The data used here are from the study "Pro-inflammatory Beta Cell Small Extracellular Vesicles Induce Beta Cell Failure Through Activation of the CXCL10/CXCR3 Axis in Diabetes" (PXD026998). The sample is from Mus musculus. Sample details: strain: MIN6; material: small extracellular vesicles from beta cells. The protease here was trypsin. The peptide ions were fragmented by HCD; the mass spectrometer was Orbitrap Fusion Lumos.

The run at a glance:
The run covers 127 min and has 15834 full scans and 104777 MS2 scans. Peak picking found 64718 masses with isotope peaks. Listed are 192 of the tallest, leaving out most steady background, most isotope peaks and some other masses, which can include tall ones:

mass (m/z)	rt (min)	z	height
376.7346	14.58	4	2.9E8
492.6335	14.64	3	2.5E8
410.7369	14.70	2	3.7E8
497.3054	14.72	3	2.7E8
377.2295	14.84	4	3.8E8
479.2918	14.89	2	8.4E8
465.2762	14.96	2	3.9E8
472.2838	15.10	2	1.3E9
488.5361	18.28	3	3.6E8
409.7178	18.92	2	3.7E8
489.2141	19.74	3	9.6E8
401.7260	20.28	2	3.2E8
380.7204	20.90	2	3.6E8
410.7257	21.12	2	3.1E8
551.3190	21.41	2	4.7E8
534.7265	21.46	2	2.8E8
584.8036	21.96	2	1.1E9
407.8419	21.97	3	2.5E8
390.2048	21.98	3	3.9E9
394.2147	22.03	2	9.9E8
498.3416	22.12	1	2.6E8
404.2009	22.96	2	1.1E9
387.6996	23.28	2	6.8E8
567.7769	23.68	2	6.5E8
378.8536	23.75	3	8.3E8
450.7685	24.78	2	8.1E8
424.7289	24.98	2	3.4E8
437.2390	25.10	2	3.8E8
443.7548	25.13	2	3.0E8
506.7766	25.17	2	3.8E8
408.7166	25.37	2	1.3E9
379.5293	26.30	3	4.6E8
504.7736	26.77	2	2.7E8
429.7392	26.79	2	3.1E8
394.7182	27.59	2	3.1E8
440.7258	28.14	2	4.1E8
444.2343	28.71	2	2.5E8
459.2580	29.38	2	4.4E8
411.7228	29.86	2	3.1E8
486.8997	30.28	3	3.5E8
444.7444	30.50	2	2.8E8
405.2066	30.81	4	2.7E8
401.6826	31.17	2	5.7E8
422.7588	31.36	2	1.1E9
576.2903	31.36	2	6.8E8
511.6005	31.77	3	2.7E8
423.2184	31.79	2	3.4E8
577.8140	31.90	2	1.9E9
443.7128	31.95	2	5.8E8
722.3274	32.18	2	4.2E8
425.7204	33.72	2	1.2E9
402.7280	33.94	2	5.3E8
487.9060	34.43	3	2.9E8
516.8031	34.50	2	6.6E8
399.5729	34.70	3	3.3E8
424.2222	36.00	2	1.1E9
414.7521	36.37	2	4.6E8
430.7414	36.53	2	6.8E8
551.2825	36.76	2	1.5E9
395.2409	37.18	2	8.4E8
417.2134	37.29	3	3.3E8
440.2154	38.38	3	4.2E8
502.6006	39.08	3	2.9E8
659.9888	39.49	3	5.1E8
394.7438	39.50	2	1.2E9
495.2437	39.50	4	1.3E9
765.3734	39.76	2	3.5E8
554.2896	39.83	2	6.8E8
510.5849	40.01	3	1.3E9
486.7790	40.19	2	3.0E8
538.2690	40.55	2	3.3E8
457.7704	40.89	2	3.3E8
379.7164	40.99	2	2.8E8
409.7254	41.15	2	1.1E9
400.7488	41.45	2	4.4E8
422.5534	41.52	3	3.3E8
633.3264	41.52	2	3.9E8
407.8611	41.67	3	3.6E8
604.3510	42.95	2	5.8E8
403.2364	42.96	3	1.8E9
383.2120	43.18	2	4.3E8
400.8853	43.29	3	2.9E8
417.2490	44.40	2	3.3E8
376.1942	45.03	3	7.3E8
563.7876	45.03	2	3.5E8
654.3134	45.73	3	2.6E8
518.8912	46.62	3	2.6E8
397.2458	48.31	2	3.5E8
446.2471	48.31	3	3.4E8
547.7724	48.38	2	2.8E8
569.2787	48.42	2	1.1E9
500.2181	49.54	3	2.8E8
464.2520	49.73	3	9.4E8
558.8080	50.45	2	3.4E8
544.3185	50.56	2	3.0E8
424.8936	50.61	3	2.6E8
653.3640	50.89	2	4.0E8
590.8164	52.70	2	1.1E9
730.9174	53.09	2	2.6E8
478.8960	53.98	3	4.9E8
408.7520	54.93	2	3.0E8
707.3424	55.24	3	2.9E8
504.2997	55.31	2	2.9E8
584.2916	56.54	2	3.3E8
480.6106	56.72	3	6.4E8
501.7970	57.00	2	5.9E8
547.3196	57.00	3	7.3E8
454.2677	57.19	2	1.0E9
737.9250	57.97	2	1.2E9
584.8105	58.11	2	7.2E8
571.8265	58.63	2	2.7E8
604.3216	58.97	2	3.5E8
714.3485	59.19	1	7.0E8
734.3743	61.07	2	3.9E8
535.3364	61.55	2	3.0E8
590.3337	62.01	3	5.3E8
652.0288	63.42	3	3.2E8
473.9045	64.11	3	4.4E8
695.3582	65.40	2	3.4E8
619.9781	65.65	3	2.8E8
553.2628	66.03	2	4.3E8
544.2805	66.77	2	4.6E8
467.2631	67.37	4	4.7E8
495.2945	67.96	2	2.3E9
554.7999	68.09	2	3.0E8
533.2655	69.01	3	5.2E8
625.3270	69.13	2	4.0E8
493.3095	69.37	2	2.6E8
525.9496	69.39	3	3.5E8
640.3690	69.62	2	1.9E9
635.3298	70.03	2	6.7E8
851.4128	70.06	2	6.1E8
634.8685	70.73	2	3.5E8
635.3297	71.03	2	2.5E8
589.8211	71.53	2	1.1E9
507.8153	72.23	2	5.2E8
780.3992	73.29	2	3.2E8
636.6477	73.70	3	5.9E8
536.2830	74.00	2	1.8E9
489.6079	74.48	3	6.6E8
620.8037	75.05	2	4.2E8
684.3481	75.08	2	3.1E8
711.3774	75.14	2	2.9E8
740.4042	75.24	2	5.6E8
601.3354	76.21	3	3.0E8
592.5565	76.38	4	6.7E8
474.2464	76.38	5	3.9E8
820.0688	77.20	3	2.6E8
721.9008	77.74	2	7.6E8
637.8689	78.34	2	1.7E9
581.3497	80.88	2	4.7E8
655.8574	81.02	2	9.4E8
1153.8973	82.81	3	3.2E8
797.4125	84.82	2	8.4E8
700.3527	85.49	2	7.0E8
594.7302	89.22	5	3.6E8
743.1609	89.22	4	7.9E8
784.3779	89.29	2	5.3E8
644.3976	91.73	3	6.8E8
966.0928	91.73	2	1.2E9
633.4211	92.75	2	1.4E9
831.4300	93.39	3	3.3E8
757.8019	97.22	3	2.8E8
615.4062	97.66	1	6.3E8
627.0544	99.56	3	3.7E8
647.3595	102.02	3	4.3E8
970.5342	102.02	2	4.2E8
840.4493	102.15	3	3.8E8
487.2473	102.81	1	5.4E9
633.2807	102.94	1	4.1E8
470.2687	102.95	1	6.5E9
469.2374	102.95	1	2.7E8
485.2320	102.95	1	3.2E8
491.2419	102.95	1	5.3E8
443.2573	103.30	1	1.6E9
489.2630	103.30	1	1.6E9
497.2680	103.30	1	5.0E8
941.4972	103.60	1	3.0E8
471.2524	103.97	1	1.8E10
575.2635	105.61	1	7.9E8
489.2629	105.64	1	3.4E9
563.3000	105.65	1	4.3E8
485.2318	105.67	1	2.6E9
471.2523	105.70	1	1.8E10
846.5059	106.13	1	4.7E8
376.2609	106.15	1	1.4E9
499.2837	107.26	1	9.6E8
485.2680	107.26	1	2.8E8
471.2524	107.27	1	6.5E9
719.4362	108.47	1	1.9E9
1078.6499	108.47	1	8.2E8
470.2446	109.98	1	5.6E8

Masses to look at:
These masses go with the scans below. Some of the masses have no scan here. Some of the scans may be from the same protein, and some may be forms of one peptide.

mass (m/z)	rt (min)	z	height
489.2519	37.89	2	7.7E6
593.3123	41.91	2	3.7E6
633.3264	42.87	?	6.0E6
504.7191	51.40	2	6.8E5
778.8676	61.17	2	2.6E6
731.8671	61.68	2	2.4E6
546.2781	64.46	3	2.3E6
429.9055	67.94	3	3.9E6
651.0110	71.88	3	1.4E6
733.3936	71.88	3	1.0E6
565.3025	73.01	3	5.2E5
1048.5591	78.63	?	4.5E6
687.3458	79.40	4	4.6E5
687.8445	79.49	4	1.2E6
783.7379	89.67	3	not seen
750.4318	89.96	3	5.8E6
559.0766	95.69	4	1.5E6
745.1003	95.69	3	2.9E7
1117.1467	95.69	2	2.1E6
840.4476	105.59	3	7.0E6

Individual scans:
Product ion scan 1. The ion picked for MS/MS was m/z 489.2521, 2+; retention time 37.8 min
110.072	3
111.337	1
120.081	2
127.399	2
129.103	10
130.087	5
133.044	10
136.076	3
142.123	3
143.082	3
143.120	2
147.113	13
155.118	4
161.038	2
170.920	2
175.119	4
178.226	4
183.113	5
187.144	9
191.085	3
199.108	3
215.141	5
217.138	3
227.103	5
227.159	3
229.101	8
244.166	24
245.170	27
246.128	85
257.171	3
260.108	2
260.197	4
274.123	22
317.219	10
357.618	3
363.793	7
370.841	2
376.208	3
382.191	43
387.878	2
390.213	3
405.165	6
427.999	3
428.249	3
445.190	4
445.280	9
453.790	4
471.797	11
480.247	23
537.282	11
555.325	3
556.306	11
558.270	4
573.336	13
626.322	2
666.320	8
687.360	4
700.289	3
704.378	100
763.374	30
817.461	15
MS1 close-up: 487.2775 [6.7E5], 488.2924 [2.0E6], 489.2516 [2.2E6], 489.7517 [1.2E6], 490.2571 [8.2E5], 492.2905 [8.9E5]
Top hit: C(cam)LMQQGIK (0.99)
Labelled peaks: y1-H2O at 129.10, y1-NH3 at 130.09, a1 at 133.04, y1 at 147.11, a2 at 246.13, int MQ at 260.11, y2 at 260.20, b2 at 274.12, y3 at 317.22, b3 at 405.17, y4-NH3 at 428.25, int MQQG at 445.19, y4 at 445.28, parent-H2O^2 at 480.25, y5-NH3 at 556.31, y5 at 573.34, y6-NH3 at 687.36, b6-H2O at 700.29, y6 at 704.38, y7 at 817.46

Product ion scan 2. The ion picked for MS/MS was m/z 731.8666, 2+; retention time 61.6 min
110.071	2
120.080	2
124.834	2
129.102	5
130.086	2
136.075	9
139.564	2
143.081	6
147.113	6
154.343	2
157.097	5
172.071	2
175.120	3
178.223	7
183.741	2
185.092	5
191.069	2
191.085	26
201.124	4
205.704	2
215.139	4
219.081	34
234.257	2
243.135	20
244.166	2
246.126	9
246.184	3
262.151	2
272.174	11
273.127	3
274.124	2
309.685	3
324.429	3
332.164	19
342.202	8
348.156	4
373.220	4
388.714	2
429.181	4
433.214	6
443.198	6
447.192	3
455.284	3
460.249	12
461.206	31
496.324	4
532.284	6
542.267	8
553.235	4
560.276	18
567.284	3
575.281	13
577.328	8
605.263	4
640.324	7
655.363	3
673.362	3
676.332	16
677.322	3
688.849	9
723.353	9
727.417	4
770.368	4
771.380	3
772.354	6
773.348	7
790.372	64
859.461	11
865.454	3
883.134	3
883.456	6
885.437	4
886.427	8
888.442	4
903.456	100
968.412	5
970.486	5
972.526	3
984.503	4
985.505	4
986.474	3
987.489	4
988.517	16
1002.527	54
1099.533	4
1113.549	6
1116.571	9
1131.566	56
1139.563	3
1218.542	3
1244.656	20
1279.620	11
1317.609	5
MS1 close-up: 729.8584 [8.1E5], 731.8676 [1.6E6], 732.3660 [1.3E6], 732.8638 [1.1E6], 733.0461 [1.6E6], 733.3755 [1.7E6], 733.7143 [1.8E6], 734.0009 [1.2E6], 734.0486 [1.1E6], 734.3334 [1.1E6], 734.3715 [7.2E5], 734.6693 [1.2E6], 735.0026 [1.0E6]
Top hit: SMIEVLNTDSTPR (0.99)
Labelled peaks: y1 at 175.12, a2 at 191.09, int IE-CO at 215.14, b2 at 219.08, int IE at 243.14, y2 at 272.17, b3 at 332.16, int IEV at 342.20, y3 at 373.22, a4 at 433.21, b4-H2O at 443.20, y4 at 460.25, b4 at 461.21, a5 at 532.28, b5-H2O at 542.27, b5 at 560.28, y5 at 575.28, b6 at 673.36, y6 at 676.33, parent-NH3^2 at 723.35, b7-NH3 at 770.37, y7-H2O at 772.35, y7-NH3 at 773.35, y7 at 790.37, y8-H2O at 885.44, y8-NH3 at 886.43, b8 at 888.44, y8 at 903.46, y9-H2O at 984.50, y9-NH3 at 985.51, y9 at 1002.53, y10-H2O at 1113.55, y10 at 1131.57, y11 at 1244.66
Likely also present: SPYQEFTDHLVK/2 at m/z 732.37, with y1 at 147.11, b2 at 185.09, y2 at 246.18, b3 at 348.16, y4 at 496.32, b5 at 605.26, y8 at 988.52, y9 at 1116.57, b10 at 1218.54, b11 at 1317.61

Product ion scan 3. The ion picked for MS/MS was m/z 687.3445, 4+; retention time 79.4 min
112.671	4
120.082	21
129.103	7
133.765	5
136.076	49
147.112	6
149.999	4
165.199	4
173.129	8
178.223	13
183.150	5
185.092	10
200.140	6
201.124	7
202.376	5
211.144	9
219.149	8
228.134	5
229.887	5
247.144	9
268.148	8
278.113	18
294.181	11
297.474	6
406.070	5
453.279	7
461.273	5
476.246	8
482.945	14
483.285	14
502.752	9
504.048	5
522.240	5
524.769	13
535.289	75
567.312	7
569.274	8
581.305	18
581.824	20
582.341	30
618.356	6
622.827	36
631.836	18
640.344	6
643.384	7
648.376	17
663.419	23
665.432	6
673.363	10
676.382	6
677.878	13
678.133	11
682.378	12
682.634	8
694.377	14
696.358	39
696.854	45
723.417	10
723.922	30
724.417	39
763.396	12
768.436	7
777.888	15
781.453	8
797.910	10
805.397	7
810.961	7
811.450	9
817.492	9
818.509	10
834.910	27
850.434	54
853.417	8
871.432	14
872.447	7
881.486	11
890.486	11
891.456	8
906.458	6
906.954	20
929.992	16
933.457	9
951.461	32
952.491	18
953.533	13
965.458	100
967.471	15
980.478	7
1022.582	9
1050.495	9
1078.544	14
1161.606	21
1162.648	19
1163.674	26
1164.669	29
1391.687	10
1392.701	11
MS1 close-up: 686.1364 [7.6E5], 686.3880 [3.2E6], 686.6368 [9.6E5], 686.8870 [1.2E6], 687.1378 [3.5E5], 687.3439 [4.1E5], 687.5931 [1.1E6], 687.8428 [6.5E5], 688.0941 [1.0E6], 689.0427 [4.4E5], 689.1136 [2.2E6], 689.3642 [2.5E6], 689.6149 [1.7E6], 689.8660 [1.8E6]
Top hit: YLHAHLDTPLTEYNIDSDLPGSFK (0.99)
Labelled peaks: imm. F at 120.08, y1-H2O at 129.10, imm. Y at 136.08, y1 at 147.11, int PL-CO at 183.15, int NI-CO at 200.14, int PL at 211.14, int NI at 228.13, y5^2 at 268.15, int YN at 278.11, y2 at 294.18, b8^2 at 476.25, b9^2 at 524.77, y5 at 535.29, b10^2 at 581.31, b11-H2O^2 at 622.83, b11^2 at 631.84, y6 at 648.38, b12^2 at 696.36, b12^2 isotope at 696.85, y7 at 763.40, b13^2 at 777.89, b14^2 at 834.91, b7 at 850.43, b15^2 at 891.46, b8-H2O at 933.46, b8 at 951.46, y9 at 965.46, y10 at 1078.54, b10 at 1161.61, b12 at 1391.69, b12 isotope at 1392.70

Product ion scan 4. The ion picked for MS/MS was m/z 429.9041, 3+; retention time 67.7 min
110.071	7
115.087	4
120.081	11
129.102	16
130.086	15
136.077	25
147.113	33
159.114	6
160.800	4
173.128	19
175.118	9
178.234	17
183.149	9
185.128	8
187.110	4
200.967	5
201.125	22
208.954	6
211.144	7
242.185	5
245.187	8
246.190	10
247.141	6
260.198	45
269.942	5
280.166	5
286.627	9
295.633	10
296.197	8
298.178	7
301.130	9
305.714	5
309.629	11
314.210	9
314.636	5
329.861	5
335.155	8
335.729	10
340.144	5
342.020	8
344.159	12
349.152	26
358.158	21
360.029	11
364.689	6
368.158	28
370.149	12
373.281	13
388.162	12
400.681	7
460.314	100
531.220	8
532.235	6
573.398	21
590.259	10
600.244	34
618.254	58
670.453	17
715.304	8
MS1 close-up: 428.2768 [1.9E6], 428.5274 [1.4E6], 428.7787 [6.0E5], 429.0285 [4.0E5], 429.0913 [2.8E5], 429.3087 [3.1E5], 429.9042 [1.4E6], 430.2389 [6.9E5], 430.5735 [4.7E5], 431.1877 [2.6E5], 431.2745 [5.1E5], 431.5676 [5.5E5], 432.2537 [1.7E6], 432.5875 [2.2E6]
Top hit: TEHYSPLSLLK (0.99)
Labelled peaks: imm. H at 110.07, y1-H2O at 129.10, y1-NH3 at 130.09, imm. Y at 136.08, y1 at 147.11, int LS-CO at 173.13, int PL-CO at 183.15, int LS at 201.13, int PL at 211.14, y2-H2O at 242.19, y2 at 260.20, int SPL-H2O at 280.17, int LSL-H2O at 296.20, int SPL at 298.18, int HY at 301.13, b5^2 at 309.63, int LSL at 314.21, y6^2 at 335.73, b6-H2O^2 at 349.15, b6^2 at 358.16, b3 at 368.16, int HYS-H2O at 370.15, y3 at 373.28, int HYS at 388.16, y4 at 460.31, b4 at 531.22, y5 at 573.40, a5 at 590.26, b5-H2O at 600.24, b5 at 618.25, y6 at 670.45, b6 at 715.30

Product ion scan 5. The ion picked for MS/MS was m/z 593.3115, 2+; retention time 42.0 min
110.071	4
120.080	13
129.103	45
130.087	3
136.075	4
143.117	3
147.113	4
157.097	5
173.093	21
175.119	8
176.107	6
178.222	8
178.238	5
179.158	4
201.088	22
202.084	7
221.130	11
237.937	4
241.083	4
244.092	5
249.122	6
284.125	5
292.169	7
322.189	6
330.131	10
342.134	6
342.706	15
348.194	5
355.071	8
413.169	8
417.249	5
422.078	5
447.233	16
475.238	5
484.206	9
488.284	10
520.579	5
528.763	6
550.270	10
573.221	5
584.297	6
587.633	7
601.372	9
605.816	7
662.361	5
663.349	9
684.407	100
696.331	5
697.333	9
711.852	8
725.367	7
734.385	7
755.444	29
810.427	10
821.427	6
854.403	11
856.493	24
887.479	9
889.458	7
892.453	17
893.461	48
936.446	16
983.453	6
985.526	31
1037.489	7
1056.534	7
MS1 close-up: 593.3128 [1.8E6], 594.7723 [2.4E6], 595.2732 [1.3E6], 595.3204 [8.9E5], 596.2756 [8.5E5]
Top hit: AEETAPAVLER (0.99)
Labelled peaks: a2 at 173.09, y1 at 175.12, b2 at 201.09, b3 at 330.13, y6^2 at 342.71, b4-H2O at 413.17, y3 at 417.25, b5-H2O at 484.21, y6 at 684.41, y7 at 755.44, y8 at 856.49, y9 at 985.53

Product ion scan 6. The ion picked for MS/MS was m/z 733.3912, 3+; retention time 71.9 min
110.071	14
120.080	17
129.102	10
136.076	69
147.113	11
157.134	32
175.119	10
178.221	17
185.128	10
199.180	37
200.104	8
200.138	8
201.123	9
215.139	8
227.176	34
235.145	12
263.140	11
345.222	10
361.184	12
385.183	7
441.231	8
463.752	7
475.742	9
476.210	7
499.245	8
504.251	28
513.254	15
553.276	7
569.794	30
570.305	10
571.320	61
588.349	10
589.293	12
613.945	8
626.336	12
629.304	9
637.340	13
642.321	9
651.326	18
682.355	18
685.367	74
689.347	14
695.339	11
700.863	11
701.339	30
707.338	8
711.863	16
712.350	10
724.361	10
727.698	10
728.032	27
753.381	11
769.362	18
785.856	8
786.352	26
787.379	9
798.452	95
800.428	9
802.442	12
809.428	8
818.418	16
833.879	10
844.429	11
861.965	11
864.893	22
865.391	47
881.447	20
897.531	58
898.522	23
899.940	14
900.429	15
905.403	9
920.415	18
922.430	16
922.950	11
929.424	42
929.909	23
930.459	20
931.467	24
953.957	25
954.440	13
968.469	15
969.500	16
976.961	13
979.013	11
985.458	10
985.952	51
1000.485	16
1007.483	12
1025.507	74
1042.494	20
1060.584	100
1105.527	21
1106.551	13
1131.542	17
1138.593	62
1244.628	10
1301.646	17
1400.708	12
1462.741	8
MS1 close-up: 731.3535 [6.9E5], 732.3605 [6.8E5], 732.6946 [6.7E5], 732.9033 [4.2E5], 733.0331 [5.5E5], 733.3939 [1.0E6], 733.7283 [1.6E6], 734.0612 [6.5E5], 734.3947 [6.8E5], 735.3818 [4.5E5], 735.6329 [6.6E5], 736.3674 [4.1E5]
Top hit: ERPALDAQSGIYVINPELGR (0.99)
Labelled peaks: imm. Y at 136.08, int AL-CO at 157.13, y1 at 175.12, int AL at 185.13, int AQ at 200.10, int YV-CO at 235.15, int YV at 263.14, y3 at 345.22, b8^2 at 441.23, b9-H2O^2 at 475.74, b10-H2O^2 at 504.25, b10^2 at 513.25, b11^2 at 569.79, y5 at 571.32, b12-H2O^2 at 642.32, b12^2 at 651.33, b6 at 682.36, y6 at 685.37, b13^2 at 700.86, b7 at 753.38, y7 at 798.45, b8 at 881.45, y8 at 897.53, b9 at 968.47, b10-H2O at 1007.48, b10 at 1025.51, y9 at 1060.58, b11 at 1138.59, b12 at 1301.65, b13 at 1400.71

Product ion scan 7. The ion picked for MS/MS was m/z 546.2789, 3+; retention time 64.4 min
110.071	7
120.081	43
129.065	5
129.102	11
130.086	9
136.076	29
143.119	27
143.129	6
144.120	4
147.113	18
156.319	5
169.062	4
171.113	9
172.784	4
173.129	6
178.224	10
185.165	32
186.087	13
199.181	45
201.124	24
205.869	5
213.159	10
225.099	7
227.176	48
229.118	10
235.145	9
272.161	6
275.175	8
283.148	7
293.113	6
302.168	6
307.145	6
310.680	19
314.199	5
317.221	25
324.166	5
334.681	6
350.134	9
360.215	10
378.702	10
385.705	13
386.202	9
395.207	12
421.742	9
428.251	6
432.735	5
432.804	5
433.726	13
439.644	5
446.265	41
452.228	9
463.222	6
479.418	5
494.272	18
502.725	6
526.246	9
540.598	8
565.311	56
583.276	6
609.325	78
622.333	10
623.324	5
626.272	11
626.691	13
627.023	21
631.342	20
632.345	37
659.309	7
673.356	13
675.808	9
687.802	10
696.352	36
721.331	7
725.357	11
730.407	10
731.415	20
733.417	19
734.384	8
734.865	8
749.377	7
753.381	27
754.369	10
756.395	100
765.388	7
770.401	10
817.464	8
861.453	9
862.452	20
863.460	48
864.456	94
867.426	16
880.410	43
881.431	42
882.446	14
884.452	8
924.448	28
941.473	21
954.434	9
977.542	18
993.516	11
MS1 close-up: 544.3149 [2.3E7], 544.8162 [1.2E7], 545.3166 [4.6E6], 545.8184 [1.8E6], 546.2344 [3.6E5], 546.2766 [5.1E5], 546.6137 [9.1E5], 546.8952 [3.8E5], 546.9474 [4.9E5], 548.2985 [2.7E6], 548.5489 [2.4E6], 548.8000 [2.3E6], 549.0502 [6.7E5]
Top hit: GLSHVAMGQFYEGIK (0.99)
Labelled peaks: imm. H at 110.07, imm. F at 120.08, y1-H2O at 129.10, y1-NH3 at 130.09, imm. Y at 136.08, a2 at 143.12, a2 isotope at 144.12, y1 at 147.11, b2 at 171.11, int LS-CO at 173.13, int GQ at 186.09, int LS at 201.12, int SH at 225.10, int YE at 293.11, y3 at 317.22, int SHV at 324.17, int YEG at 350.13, y6^2 at 378.70, b4 at 395.21, y4-H2O at 428.25, y7-H2O^2 at 433.73, y4 at 446.27, int YEGI at 463.22, b5 at 494.27, parent-NH3^3 at 540.60, b6 at 565.31, y5 at 609.33, b7 at 696.35, y13-NH3^2 at 725.36, b8 at 753.38, y6 at 756.40, y7-NH3 at 867.43, b9 at 881.43, y7 at 884.45, y8-NH3 at 924.45, y8 at 941.47

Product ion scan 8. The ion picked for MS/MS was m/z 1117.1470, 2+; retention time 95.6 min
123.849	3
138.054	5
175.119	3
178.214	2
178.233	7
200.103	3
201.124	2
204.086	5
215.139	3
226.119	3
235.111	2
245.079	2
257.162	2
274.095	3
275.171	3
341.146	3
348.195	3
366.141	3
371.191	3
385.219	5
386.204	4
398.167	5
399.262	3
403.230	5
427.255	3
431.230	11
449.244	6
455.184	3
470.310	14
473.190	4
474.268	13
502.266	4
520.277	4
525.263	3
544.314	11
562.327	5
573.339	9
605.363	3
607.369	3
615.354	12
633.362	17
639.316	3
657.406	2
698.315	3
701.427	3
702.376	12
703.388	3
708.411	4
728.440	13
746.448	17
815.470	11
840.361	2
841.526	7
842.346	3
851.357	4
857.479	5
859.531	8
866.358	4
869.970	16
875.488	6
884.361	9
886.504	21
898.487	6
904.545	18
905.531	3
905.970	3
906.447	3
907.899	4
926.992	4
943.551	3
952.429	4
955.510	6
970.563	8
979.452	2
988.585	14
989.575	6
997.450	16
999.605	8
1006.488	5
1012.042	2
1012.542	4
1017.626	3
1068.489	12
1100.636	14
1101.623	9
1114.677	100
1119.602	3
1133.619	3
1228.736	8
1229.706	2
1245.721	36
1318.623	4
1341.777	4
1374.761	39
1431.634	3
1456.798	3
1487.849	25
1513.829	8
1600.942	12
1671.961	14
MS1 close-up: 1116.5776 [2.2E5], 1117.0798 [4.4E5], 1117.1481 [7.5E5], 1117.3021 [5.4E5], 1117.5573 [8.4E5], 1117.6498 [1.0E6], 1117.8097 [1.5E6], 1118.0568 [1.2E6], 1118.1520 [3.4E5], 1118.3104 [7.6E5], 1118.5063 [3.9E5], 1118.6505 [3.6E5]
Top hit: AYITIALLEMPLPVTHPVVR (0.99)
Labelled peaks: y1 at 175.12, int VT at 201.12, int IT at 215.14, b2 at 235.11, y2-NH3 at 257.16, b3 at 348.20, int ITIA at 399.26, int ALLE at 427.26, b4-H2O at 431.23, b4 at 449.24, y4 at 470.31, b5-H2O at 544.31, b5 at 562.33, y5 at 607.37, b6-H2O at 615.35, b6 at 633.36, y6 at 708.41, b7-H2O at 728.44, b7 at 746.45, b8-H2O at 841.53, b8 at 859.53, y8 at 904.55, y17^2 at 943.55, b9-H2O at 970.56, b9 at 988.59, y9-H2O at 999.61, y9 at 1017.63, b10-H2O at 1101.62, y10 at 1114.68, b10 at 1119.60, y11 at 1245.72, y12 at 1374.76, y13 at 1487.85, y14 at 1600.94, y15 at 1671.96

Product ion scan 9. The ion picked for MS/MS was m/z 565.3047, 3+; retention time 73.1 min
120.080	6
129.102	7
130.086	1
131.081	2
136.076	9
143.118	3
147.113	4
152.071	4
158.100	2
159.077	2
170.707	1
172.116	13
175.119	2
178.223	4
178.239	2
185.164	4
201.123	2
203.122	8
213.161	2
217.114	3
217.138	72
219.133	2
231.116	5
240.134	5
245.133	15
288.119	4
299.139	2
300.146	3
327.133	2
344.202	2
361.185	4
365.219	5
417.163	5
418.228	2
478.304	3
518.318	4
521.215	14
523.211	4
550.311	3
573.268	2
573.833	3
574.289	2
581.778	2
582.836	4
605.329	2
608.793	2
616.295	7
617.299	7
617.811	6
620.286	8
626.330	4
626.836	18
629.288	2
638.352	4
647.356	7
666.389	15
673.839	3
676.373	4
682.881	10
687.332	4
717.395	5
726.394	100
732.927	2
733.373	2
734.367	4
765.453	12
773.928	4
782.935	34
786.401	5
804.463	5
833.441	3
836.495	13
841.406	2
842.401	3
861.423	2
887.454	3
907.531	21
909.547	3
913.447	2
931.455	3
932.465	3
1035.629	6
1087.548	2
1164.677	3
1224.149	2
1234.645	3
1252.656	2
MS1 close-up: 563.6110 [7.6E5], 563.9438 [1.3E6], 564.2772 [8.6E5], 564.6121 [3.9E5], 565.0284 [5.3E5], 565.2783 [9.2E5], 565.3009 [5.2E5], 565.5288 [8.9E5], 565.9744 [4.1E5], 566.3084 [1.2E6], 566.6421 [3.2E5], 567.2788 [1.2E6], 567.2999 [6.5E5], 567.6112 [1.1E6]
Top hit: M(ox)LS(-h2o)AEEKAAVTSLFAK (0.65); else M(ox)LSAE(-h2o)EKAAVTSLFAK (0.10)
Positional isomers that this scan does not fully resolve.
Labelled peaks under the best match: imm. F at 120.08, y1-H2O at 129.10, y1-NH3 at 130.09, y1 at 147.11, y2-NH3 at 201.12, y3 at 365.22, y4 at 478.30, y10^2 at 518.32, y11-H2O^2 at 573.83, y11^2 at 582.84, b12^2 at 608.79, y12-H2O^2 at 638.35, y12^2 at 647.36, y6 at 666.39, y13^2 at 682.88, y14^2 at 717.40, y7 at 765.45, y15^2 at 773.93, y8 at 836.50, y9 at 907.53, y10 at 1035.63, y11 at 1164.68

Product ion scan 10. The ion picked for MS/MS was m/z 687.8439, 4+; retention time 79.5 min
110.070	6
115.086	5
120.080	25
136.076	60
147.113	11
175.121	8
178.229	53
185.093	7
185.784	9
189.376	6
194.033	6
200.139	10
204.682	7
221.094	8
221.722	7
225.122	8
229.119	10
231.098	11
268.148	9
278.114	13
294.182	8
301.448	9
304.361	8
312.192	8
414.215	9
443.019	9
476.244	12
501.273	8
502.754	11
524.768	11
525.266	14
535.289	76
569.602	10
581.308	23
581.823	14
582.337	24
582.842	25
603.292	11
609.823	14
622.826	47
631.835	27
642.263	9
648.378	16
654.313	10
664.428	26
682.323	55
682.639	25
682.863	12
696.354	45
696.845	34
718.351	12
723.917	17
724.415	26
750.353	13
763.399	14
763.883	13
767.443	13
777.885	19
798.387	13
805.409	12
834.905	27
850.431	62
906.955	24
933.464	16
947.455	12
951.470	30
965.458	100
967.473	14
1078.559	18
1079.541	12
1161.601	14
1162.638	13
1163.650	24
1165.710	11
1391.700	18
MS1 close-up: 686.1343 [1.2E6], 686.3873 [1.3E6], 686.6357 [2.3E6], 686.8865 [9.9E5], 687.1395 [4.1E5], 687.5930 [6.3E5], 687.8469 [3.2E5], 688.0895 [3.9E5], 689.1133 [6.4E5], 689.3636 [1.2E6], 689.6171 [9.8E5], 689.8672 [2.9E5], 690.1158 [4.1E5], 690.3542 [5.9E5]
Top hit: YLHAHLDTPLTEYNIDSDLPGSFK as its M+2 isotope (0.99)
Labelled peaks: imm. H at 110.07, imm. F at 120.08, imm. Y at 136.08, y1 at 147.11, int LD at 229.12, int TE at 231.10, y5^2 at 268.15, int YN at 278.11, y2 at 294.18, int TPL at 312.19, b3 at 414.22, b8^2 at 476.24, b9^2 at 524.77, b9^2 isotope at 525.27, y5 at 535.29, b10^2 at 581.31, b11-H2O^2 at 622.83, b11^2 at 631.84, y6 at 648.38, b12^2 at 696.35, y7 at 763.40, b13^2 at 777.89, b14^2 at 834.91, b7 at 850.43, b8-H2O at 933.46, y9-H2O at 947.46, b8 at 951.47, y9 at 965.46, y10 at 1078.56, b10 at 1161.60, b12 at 1391.70

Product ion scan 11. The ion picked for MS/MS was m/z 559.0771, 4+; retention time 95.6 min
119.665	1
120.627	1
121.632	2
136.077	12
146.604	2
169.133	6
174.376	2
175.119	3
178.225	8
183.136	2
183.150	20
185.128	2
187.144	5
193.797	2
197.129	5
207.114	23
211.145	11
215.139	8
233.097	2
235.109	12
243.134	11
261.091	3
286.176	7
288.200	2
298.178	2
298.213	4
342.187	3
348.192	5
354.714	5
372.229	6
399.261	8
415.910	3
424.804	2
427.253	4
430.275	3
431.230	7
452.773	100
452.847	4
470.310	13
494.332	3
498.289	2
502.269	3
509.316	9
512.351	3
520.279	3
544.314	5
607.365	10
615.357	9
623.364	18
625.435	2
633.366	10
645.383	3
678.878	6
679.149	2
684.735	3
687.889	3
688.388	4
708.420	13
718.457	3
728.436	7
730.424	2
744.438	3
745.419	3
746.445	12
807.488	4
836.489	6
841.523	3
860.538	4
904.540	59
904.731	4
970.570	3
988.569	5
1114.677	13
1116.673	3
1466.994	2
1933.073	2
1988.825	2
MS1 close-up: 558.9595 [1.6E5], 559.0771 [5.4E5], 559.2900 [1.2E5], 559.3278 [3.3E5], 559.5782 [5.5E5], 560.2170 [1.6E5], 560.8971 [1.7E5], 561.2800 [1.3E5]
Same neutral mass as scan 8, at another charge and at about the same time. Recurring here: that scan's b7, b9, y1, y4, y5, y6, y8 and y10.
Top hit: AYITIALLEMPLPVTHPVVR (0.99)
Labelled peaks: imm. Y at 136.08, int PV-CO at 169.13, y1 at 175.12, int PL-CO at 183.15, int IA at 185.13, int IT-CO at 187.14, int PV at 197.13, a2 at 207.11, int PL at 211.15, int IT at 215.14, int EM-CO at 233.10, b2 at 235.11, int LE at 243.13, int EM at 261.09, int TIA at 286.18, int PVT at 298.18, int IAL at 298.21, int MPL at 342.19, b3 at 348.19, y6^2 at 354.71, y10^3 at 372.23, int ITIA at 399.26, y11^3 at 415.91, b4-H2O at 431.23, y8^2 at 452.77, y4 at 470.31, y9^2 at 509.32, b5-H2O at 544.31, y5 at 607.37, b6-H2O at 615.36, y11^2 at 623.36, b6 at 633.37, y12-H2O^2 at 678.88, y12^2 at 687.89, y12^2 isotope at 688.39, y6 at 708.42, a7 at 718.46, b7-H2O at 728.44, y13^2 at 744.44, b7 at 746.45, y7 at 807.49, y15^2 at 836.49, b8-H2O at 841.52, y8 at 904.54, b9-H2O at 970.57, b9 at 988.57, y10 at 1114.68

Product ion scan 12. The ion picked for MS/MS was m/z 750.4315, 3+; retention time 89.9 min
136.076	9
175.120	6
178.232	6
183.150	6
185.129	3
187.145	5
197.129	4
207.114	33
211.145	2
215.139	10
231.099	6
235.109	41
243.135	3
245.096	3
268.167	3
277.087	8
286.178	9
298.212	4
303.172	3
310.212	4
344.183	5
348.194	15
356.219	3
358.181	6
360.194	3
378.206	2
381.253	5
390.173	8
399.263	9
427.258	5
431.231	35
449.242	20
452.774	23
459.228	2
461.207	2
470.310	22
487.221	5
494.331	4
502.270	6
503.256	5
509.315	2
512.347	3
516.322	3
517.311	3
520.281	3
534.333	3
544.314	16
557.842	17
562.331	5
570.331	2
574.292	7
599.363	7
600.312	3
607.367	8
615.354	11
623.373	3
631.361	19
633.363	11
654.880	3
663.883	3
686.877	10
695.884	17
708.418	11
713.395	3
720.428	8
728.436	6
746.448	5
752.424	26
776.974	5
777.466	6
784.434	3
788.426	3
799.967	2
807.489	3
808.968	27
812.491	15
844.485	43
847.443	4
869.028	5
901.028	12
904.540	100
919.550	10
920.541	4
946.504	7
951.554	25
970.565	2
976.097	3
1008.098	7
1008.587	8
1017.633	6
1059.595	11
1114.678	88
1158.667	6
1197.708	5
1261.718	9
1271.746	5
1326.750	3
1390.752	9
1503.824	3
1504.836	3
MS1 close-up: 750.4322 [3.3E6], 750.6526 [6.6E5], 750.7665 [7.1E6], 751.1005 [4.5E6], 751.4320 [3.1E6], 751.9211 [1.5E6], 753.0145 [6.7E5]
Compared with scan 8, this peptide measures about 15.99 Da heavier. Recurring here: that scan's b7, y1, y4, y5, y6, y8, y9 and y10. Shifted by that mass, divided by the ion's charge: that scan's y11 to 1261.72, y12 to 1390.75, y17^2 to 951.55.
Top hit: AYITIALLEM(ox)PLPVTHPVVR (0.99)
Labelled peaks: imm. Y at 136.08, y1 at 175.12, int PL-CO at 183.15, int IA at 185.13, int IT-CO at 187.15, int PV at 197.13, a2 at 207.11, int PL at 211.15, int IT at 215.14, b2 at 235.11, int LE at 243.14, int M(ox)P at 245.10, int TIA-H2O at 268.17, int EM(ox) at 277.09, int TIA at 286.18, int IAL at 298.21, int LPV at 310.21, b3 at 348.19, int LLE at 356.22, int M(ox)PL at 358.18, int YIT-H2O at 360.19, int YIT at 378.21, int LEM(ox) at 390.17, int ITIA at 399.26, int ALLE at 427.26, b4-H2O at 431.23, b4 at 449.24, y8^2 at 452.77, y4 at 470.31, int LEM(ox)P at 487.22, int LLEM(ox) at 503.26, y9^2 at 509.32, a5 at 534.33, b5-H2O at 544.31, y10^2 at 557.84, b5 at 562.33, y11-CH4SO^2 at 599.36, y5 at 607.37, b6-H2O at 615.35, y11^2 at 631.36, b6 at 633.36, y12-CH4SO^2 at 663.88, y12-H2O^2 at 686.88, y12^2 at 695.88, y6 at 708.42, y13-CH4SO^2 at 720.43, b7-H2O at 728.44, b7 at 746.45, y13^2 at 752.42, y14-H2O^2 at 799.97, y7 at 807.49, y14^2 at 808.97, y15-CH4SO^2 at 812.49, y15^2 at 844.49, y16-CH4SO^2 at 869.03, y16^2 at 901.03, y8 at 904.54, y17-CH4SO^2 at 919.55, y17^2 at 951.55, b9-H2O at 970.57, y18-CH4SO^2 at 976.10, y18^2 at 1008.10, y9 at 1017.63, y10 at 1114.68, y11-CH4SO at 1197.71, y11 at 1261.72, y12-CH4SO at 1326.75, y12 at 1390.75

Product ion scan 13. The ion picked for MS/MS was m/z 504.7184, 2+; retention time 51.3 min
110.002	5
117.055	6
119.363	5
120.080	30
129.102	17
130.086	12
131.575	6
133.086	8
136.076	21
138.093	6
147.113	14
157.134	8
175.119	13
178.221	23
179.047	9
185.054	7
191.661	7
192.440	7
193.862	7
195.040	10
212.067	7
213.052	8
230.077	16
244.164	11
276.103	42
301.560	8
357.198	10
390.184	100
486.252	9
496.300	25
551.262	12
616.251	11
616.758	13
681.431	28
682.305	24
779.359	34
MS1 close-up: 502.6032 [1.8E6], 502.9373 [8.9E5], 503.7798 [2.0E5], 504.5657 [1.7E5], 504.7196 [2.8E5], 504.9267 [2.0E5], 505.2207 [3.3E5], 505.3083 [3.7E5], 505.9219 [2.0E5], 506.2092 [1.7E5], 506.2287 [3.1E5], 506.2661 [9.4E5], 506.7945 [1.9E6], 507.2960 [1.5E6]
Top hit: DNPMKFPC(cam) (0.99)
Labelled peaks: imm. F at 120.08, y1 at 179.05, b2-H2O at 212.07, b2-NH3 at 213.05, b2 at 230.08, y2 at 276.10, int PMK at 357.20, y6^2 at 390.18, y4 at 551.26, y5 at 682.31, y6 at 779.36

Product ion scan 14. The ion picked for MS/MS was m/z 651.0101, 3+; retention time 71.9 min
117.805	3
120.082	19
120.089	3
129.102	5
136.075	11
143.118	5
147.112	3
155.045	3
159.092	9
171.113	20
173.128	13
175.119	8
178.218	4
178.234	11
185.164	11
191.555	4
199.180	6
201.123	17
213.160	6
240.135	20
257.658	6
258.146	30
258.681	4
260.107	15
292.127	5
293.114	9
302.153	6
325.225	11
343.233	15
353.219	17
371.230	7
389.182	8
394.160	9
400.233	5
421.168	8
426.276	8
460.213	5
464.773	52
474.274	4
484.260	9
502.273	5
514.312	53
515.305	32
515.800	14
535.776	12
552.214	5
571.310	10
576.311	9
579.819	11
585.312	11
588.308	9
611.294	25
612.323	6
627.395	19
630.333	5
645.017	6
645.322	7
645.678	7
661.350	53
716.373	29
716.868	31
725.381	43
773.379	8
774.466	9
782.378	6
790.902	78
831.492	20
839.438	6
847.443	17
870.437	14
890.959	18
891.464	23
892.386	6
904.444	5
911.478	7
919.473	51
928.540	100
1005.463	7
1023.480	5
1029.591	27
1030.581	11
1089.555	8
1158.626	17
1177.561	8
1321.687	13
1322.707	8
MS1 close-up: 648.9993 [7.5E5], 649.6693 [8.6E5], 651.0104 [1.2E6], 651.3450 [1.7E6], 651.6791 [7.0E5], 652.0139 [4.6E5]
Top hit: LGSLMQYETPGFLPNKR (0.99)
Labelled peaks: imm. F at 120.08, imm. Y at 136.08, a2 at 143.12, b2 at 171.11, int SL-CO at 173.13, y1 at 175.12, int SL at 201.12, b3-H2O at 240.14, y4^2 at 257.66, b3 at 258.15, int MQ at 260.11, int YE at 293.11, int PGF at 302.15, a4 at 343.23, b4-H2O at 353.22, b4 at 371.23, int YET at 394.16, y3-NH3 at 400.23, y8^2 at 464.77, a5 at 474.27, b5-H2O at 484.26, b5 at 502.27, y4 at 514.31, int MQYE at 552.21, y10-NH3^2 at 571.31, y10^2 at 579.82, b6-H2O at 612.32, y5 at 627.40, b6 at 630.33, y11^2 at 661.35, y12-H2O^2 at 716.37, y12-NH3^2 at 716.87, y12^2 at 725.38, y6 at 774.47, y13^2 at 790.90, y7 at 831.49, y14^2 at 847.44, y15^2 at 890.96, y15^2 isotope at 891.46, y16^2 at 919.47, y8 at 928.54, b9 at 1023.48, y9 at 1029.59, y10 at 1158.63, b11 at 1177.56, y11 at 1321.69

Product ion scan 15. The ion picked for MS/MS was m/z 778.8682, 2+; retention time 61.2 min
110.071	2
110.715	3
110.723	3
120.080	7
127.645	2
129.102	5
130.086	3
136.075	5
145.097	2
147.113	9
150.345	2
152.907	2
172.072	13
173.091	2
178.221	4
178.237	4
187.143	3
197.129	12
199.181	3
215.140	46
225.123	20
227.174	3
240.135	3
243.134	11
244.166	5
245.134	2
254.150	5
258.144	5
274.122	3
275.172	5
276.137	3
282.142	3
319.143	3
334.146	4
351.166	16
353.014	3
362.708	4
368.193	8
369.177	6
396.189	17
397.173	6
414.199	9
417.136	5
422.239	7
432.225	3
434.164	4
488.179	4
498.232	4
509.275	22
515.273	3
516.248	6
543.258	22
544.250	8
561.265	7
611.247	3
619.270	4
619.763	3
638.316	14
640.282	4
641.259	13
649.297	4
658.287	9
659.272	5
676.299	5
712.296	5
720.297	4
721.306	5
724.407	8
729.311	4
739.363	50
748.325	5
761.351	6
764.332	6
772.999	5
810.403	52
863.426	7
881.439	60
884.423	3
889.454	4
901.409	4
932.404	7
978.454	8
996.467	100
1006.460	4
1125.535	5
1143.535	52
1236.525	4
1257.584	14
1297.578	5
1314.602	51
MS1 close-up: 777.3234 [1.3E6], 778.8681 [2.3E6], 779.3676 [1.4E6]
Top hit: ELGNFDAATESFQK (0.99)
Labelled peaks: imm. F at 120.08, y1-H2O at 129.10, y1-NH3 at 130.09, int AT-CO at 145.10, y1 at 147.11, int GN at 172.07, int AT at 173.09, a2 at 215.14, b2-H2O at 225.12, b2 at 243.13, y2-NH3 at 258.14, y2 at 275.17, int FQ at 276.14, b3-H2O at 282.14, int GNF at 319.14, b4-H2O at 396.19, b4-NH3 at 397.17, b4 at 414.20, y3 at 422.24, int LGNF at 432.23, y4 at 509.28, b5-H2O at 543.26, b5 at 561.27, y5 at 638.32, y12-NH3^2 at 649.30, b6-H2O at 658.29, b6-NH3 at 659.27, b6 at 676.30, y6 at 739.36, y7 at 810.40, y8-H2O at 863.43, y8 at 881.44, b9-H2O at 901.41, y9-H2O at 978.45, y9 at 996.47, y10-H2O at 1125.54, y10 at 1143.54, y11 at 1257.58, y12-NH3 at 1297.58, y12 at 1314.60

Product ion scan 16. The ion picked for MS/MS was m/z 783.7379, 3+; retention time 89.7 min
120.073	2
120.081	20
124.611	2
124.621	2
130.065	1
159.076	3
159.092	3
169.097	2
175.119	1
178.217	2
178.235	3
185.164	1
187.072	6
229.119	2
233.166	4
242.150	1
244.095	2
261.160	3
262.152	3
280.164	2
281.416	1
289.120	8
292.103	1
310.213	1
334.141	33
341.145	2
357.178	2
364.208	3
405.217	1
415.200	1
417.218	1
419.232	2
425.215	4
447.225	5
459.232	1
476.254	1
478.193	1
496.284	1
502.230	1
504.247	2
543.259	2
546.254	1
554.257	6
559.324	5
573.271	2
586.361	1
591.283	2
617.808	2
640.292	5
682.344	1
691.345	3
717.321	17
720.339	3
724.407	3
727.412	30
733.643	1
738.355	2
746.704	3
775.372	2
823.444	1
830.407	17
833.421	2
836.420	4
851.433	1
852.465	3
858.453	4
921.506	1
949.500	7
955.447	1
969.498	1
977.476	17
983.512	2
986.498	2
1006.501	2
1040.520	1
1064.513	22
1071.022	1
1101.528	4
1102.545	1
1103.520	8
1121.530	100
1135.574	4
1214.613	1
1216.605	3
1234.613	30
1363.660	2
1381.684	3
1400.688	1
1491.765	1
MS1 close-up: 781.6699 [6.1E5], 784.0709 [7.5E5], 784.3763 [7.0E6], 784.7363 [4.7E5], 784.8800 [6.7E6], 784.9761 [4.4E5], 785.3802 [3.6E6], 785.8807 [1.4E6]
Top hit: IADPDQPVLWLDQMPAPSLSR (0.99)
Labelled peaks: imm. W at 159.09, y1 at 175.12, y2 at 262.15, y5^2 at 280.16, y7^2 at 364.21, y5 at 559.32, b6 at 640.29, y7 at 727.41, b8 at 836.42, y8 at 858.45, a9 at 921.51, b9 at 949.50, y9-NH3 at 969.50, y9 at 986.50, y10 at 1101.53, b10 at 1135.57, y11 at 1214.61, y12 at 1400.69, b13 at 1491.77
Likely also present: DAFLGSFLYEYSR/2 at m/z 784.38, with b2 at 187.07, b3 at 334.14, y3 at 425.22, b4 at 447.23, b5 at 504.25, y4 at 554.26, y5 at 717.32, y6 at 830.41, b8 at 851.43, y7 at 977.48, y9 at 1121.53, y10 at 1234.61, y11 at 1381.68

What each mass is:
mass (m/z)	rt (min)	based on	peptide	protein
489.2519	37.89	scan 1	C(cam)LMQQGIK	-
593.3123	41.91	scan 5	AEETAPAVLER	-
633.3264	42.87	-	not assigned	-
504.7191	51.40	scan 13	DNPMKFPC(cam)	-
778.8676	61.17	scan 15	ELGNFDAATESFQK	Ttc13
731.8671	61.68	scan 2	SMIEVLNTDSTPR	Ttc13
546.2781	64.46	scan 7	GLSHVAMGQFYEGIK	Ttc13
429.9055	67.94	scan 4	TEHYSPLSLLK	Ttc13
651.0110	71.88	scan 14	LGSLMQYETPGFLPNKR	Ttc13
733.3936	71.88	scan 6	ERPALDAQSGIYVINPELGR	Mfap3
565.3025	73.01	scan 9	M(ox)LS(-h2o)AEEKAAVTSLFAK (uncertain)	-
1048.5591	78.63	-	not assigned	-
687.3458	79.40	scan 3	YLHAHLDTPLTEYNIDSDLPGSFK	Ttc13
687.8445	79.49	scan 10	YLHAHLDTPLTEYNIDSDLPGSFK as its M+2 isotope	Ttc13
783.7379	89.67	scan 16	IADPDQPVLWLDQMPAPSLSR	Ttc13
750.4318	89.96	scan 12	AYITIALLEM(ox)PLPVTHPVVR	-
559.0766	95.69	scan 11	AYITIALLEMPLPVTHPVVR	-
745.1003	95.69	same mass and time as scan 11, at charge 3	AYITIALLEMPLPVTHPVVR	-
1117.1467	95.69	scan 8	AYITIALLEMPLPVTHPVVR	-
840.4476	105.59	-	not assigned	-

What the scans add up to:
- Scans 2, 3, 4, 7, 10, 14, 15 and 16: 7 peptides of Tetratricopeptide repeat domain 13 (Ttc13, A0A1L1SSC7). These scans cover residues 35-45, 314-327, 377-391, 423-446, 495-511, 560-580 and 827-839 of its 844 residues.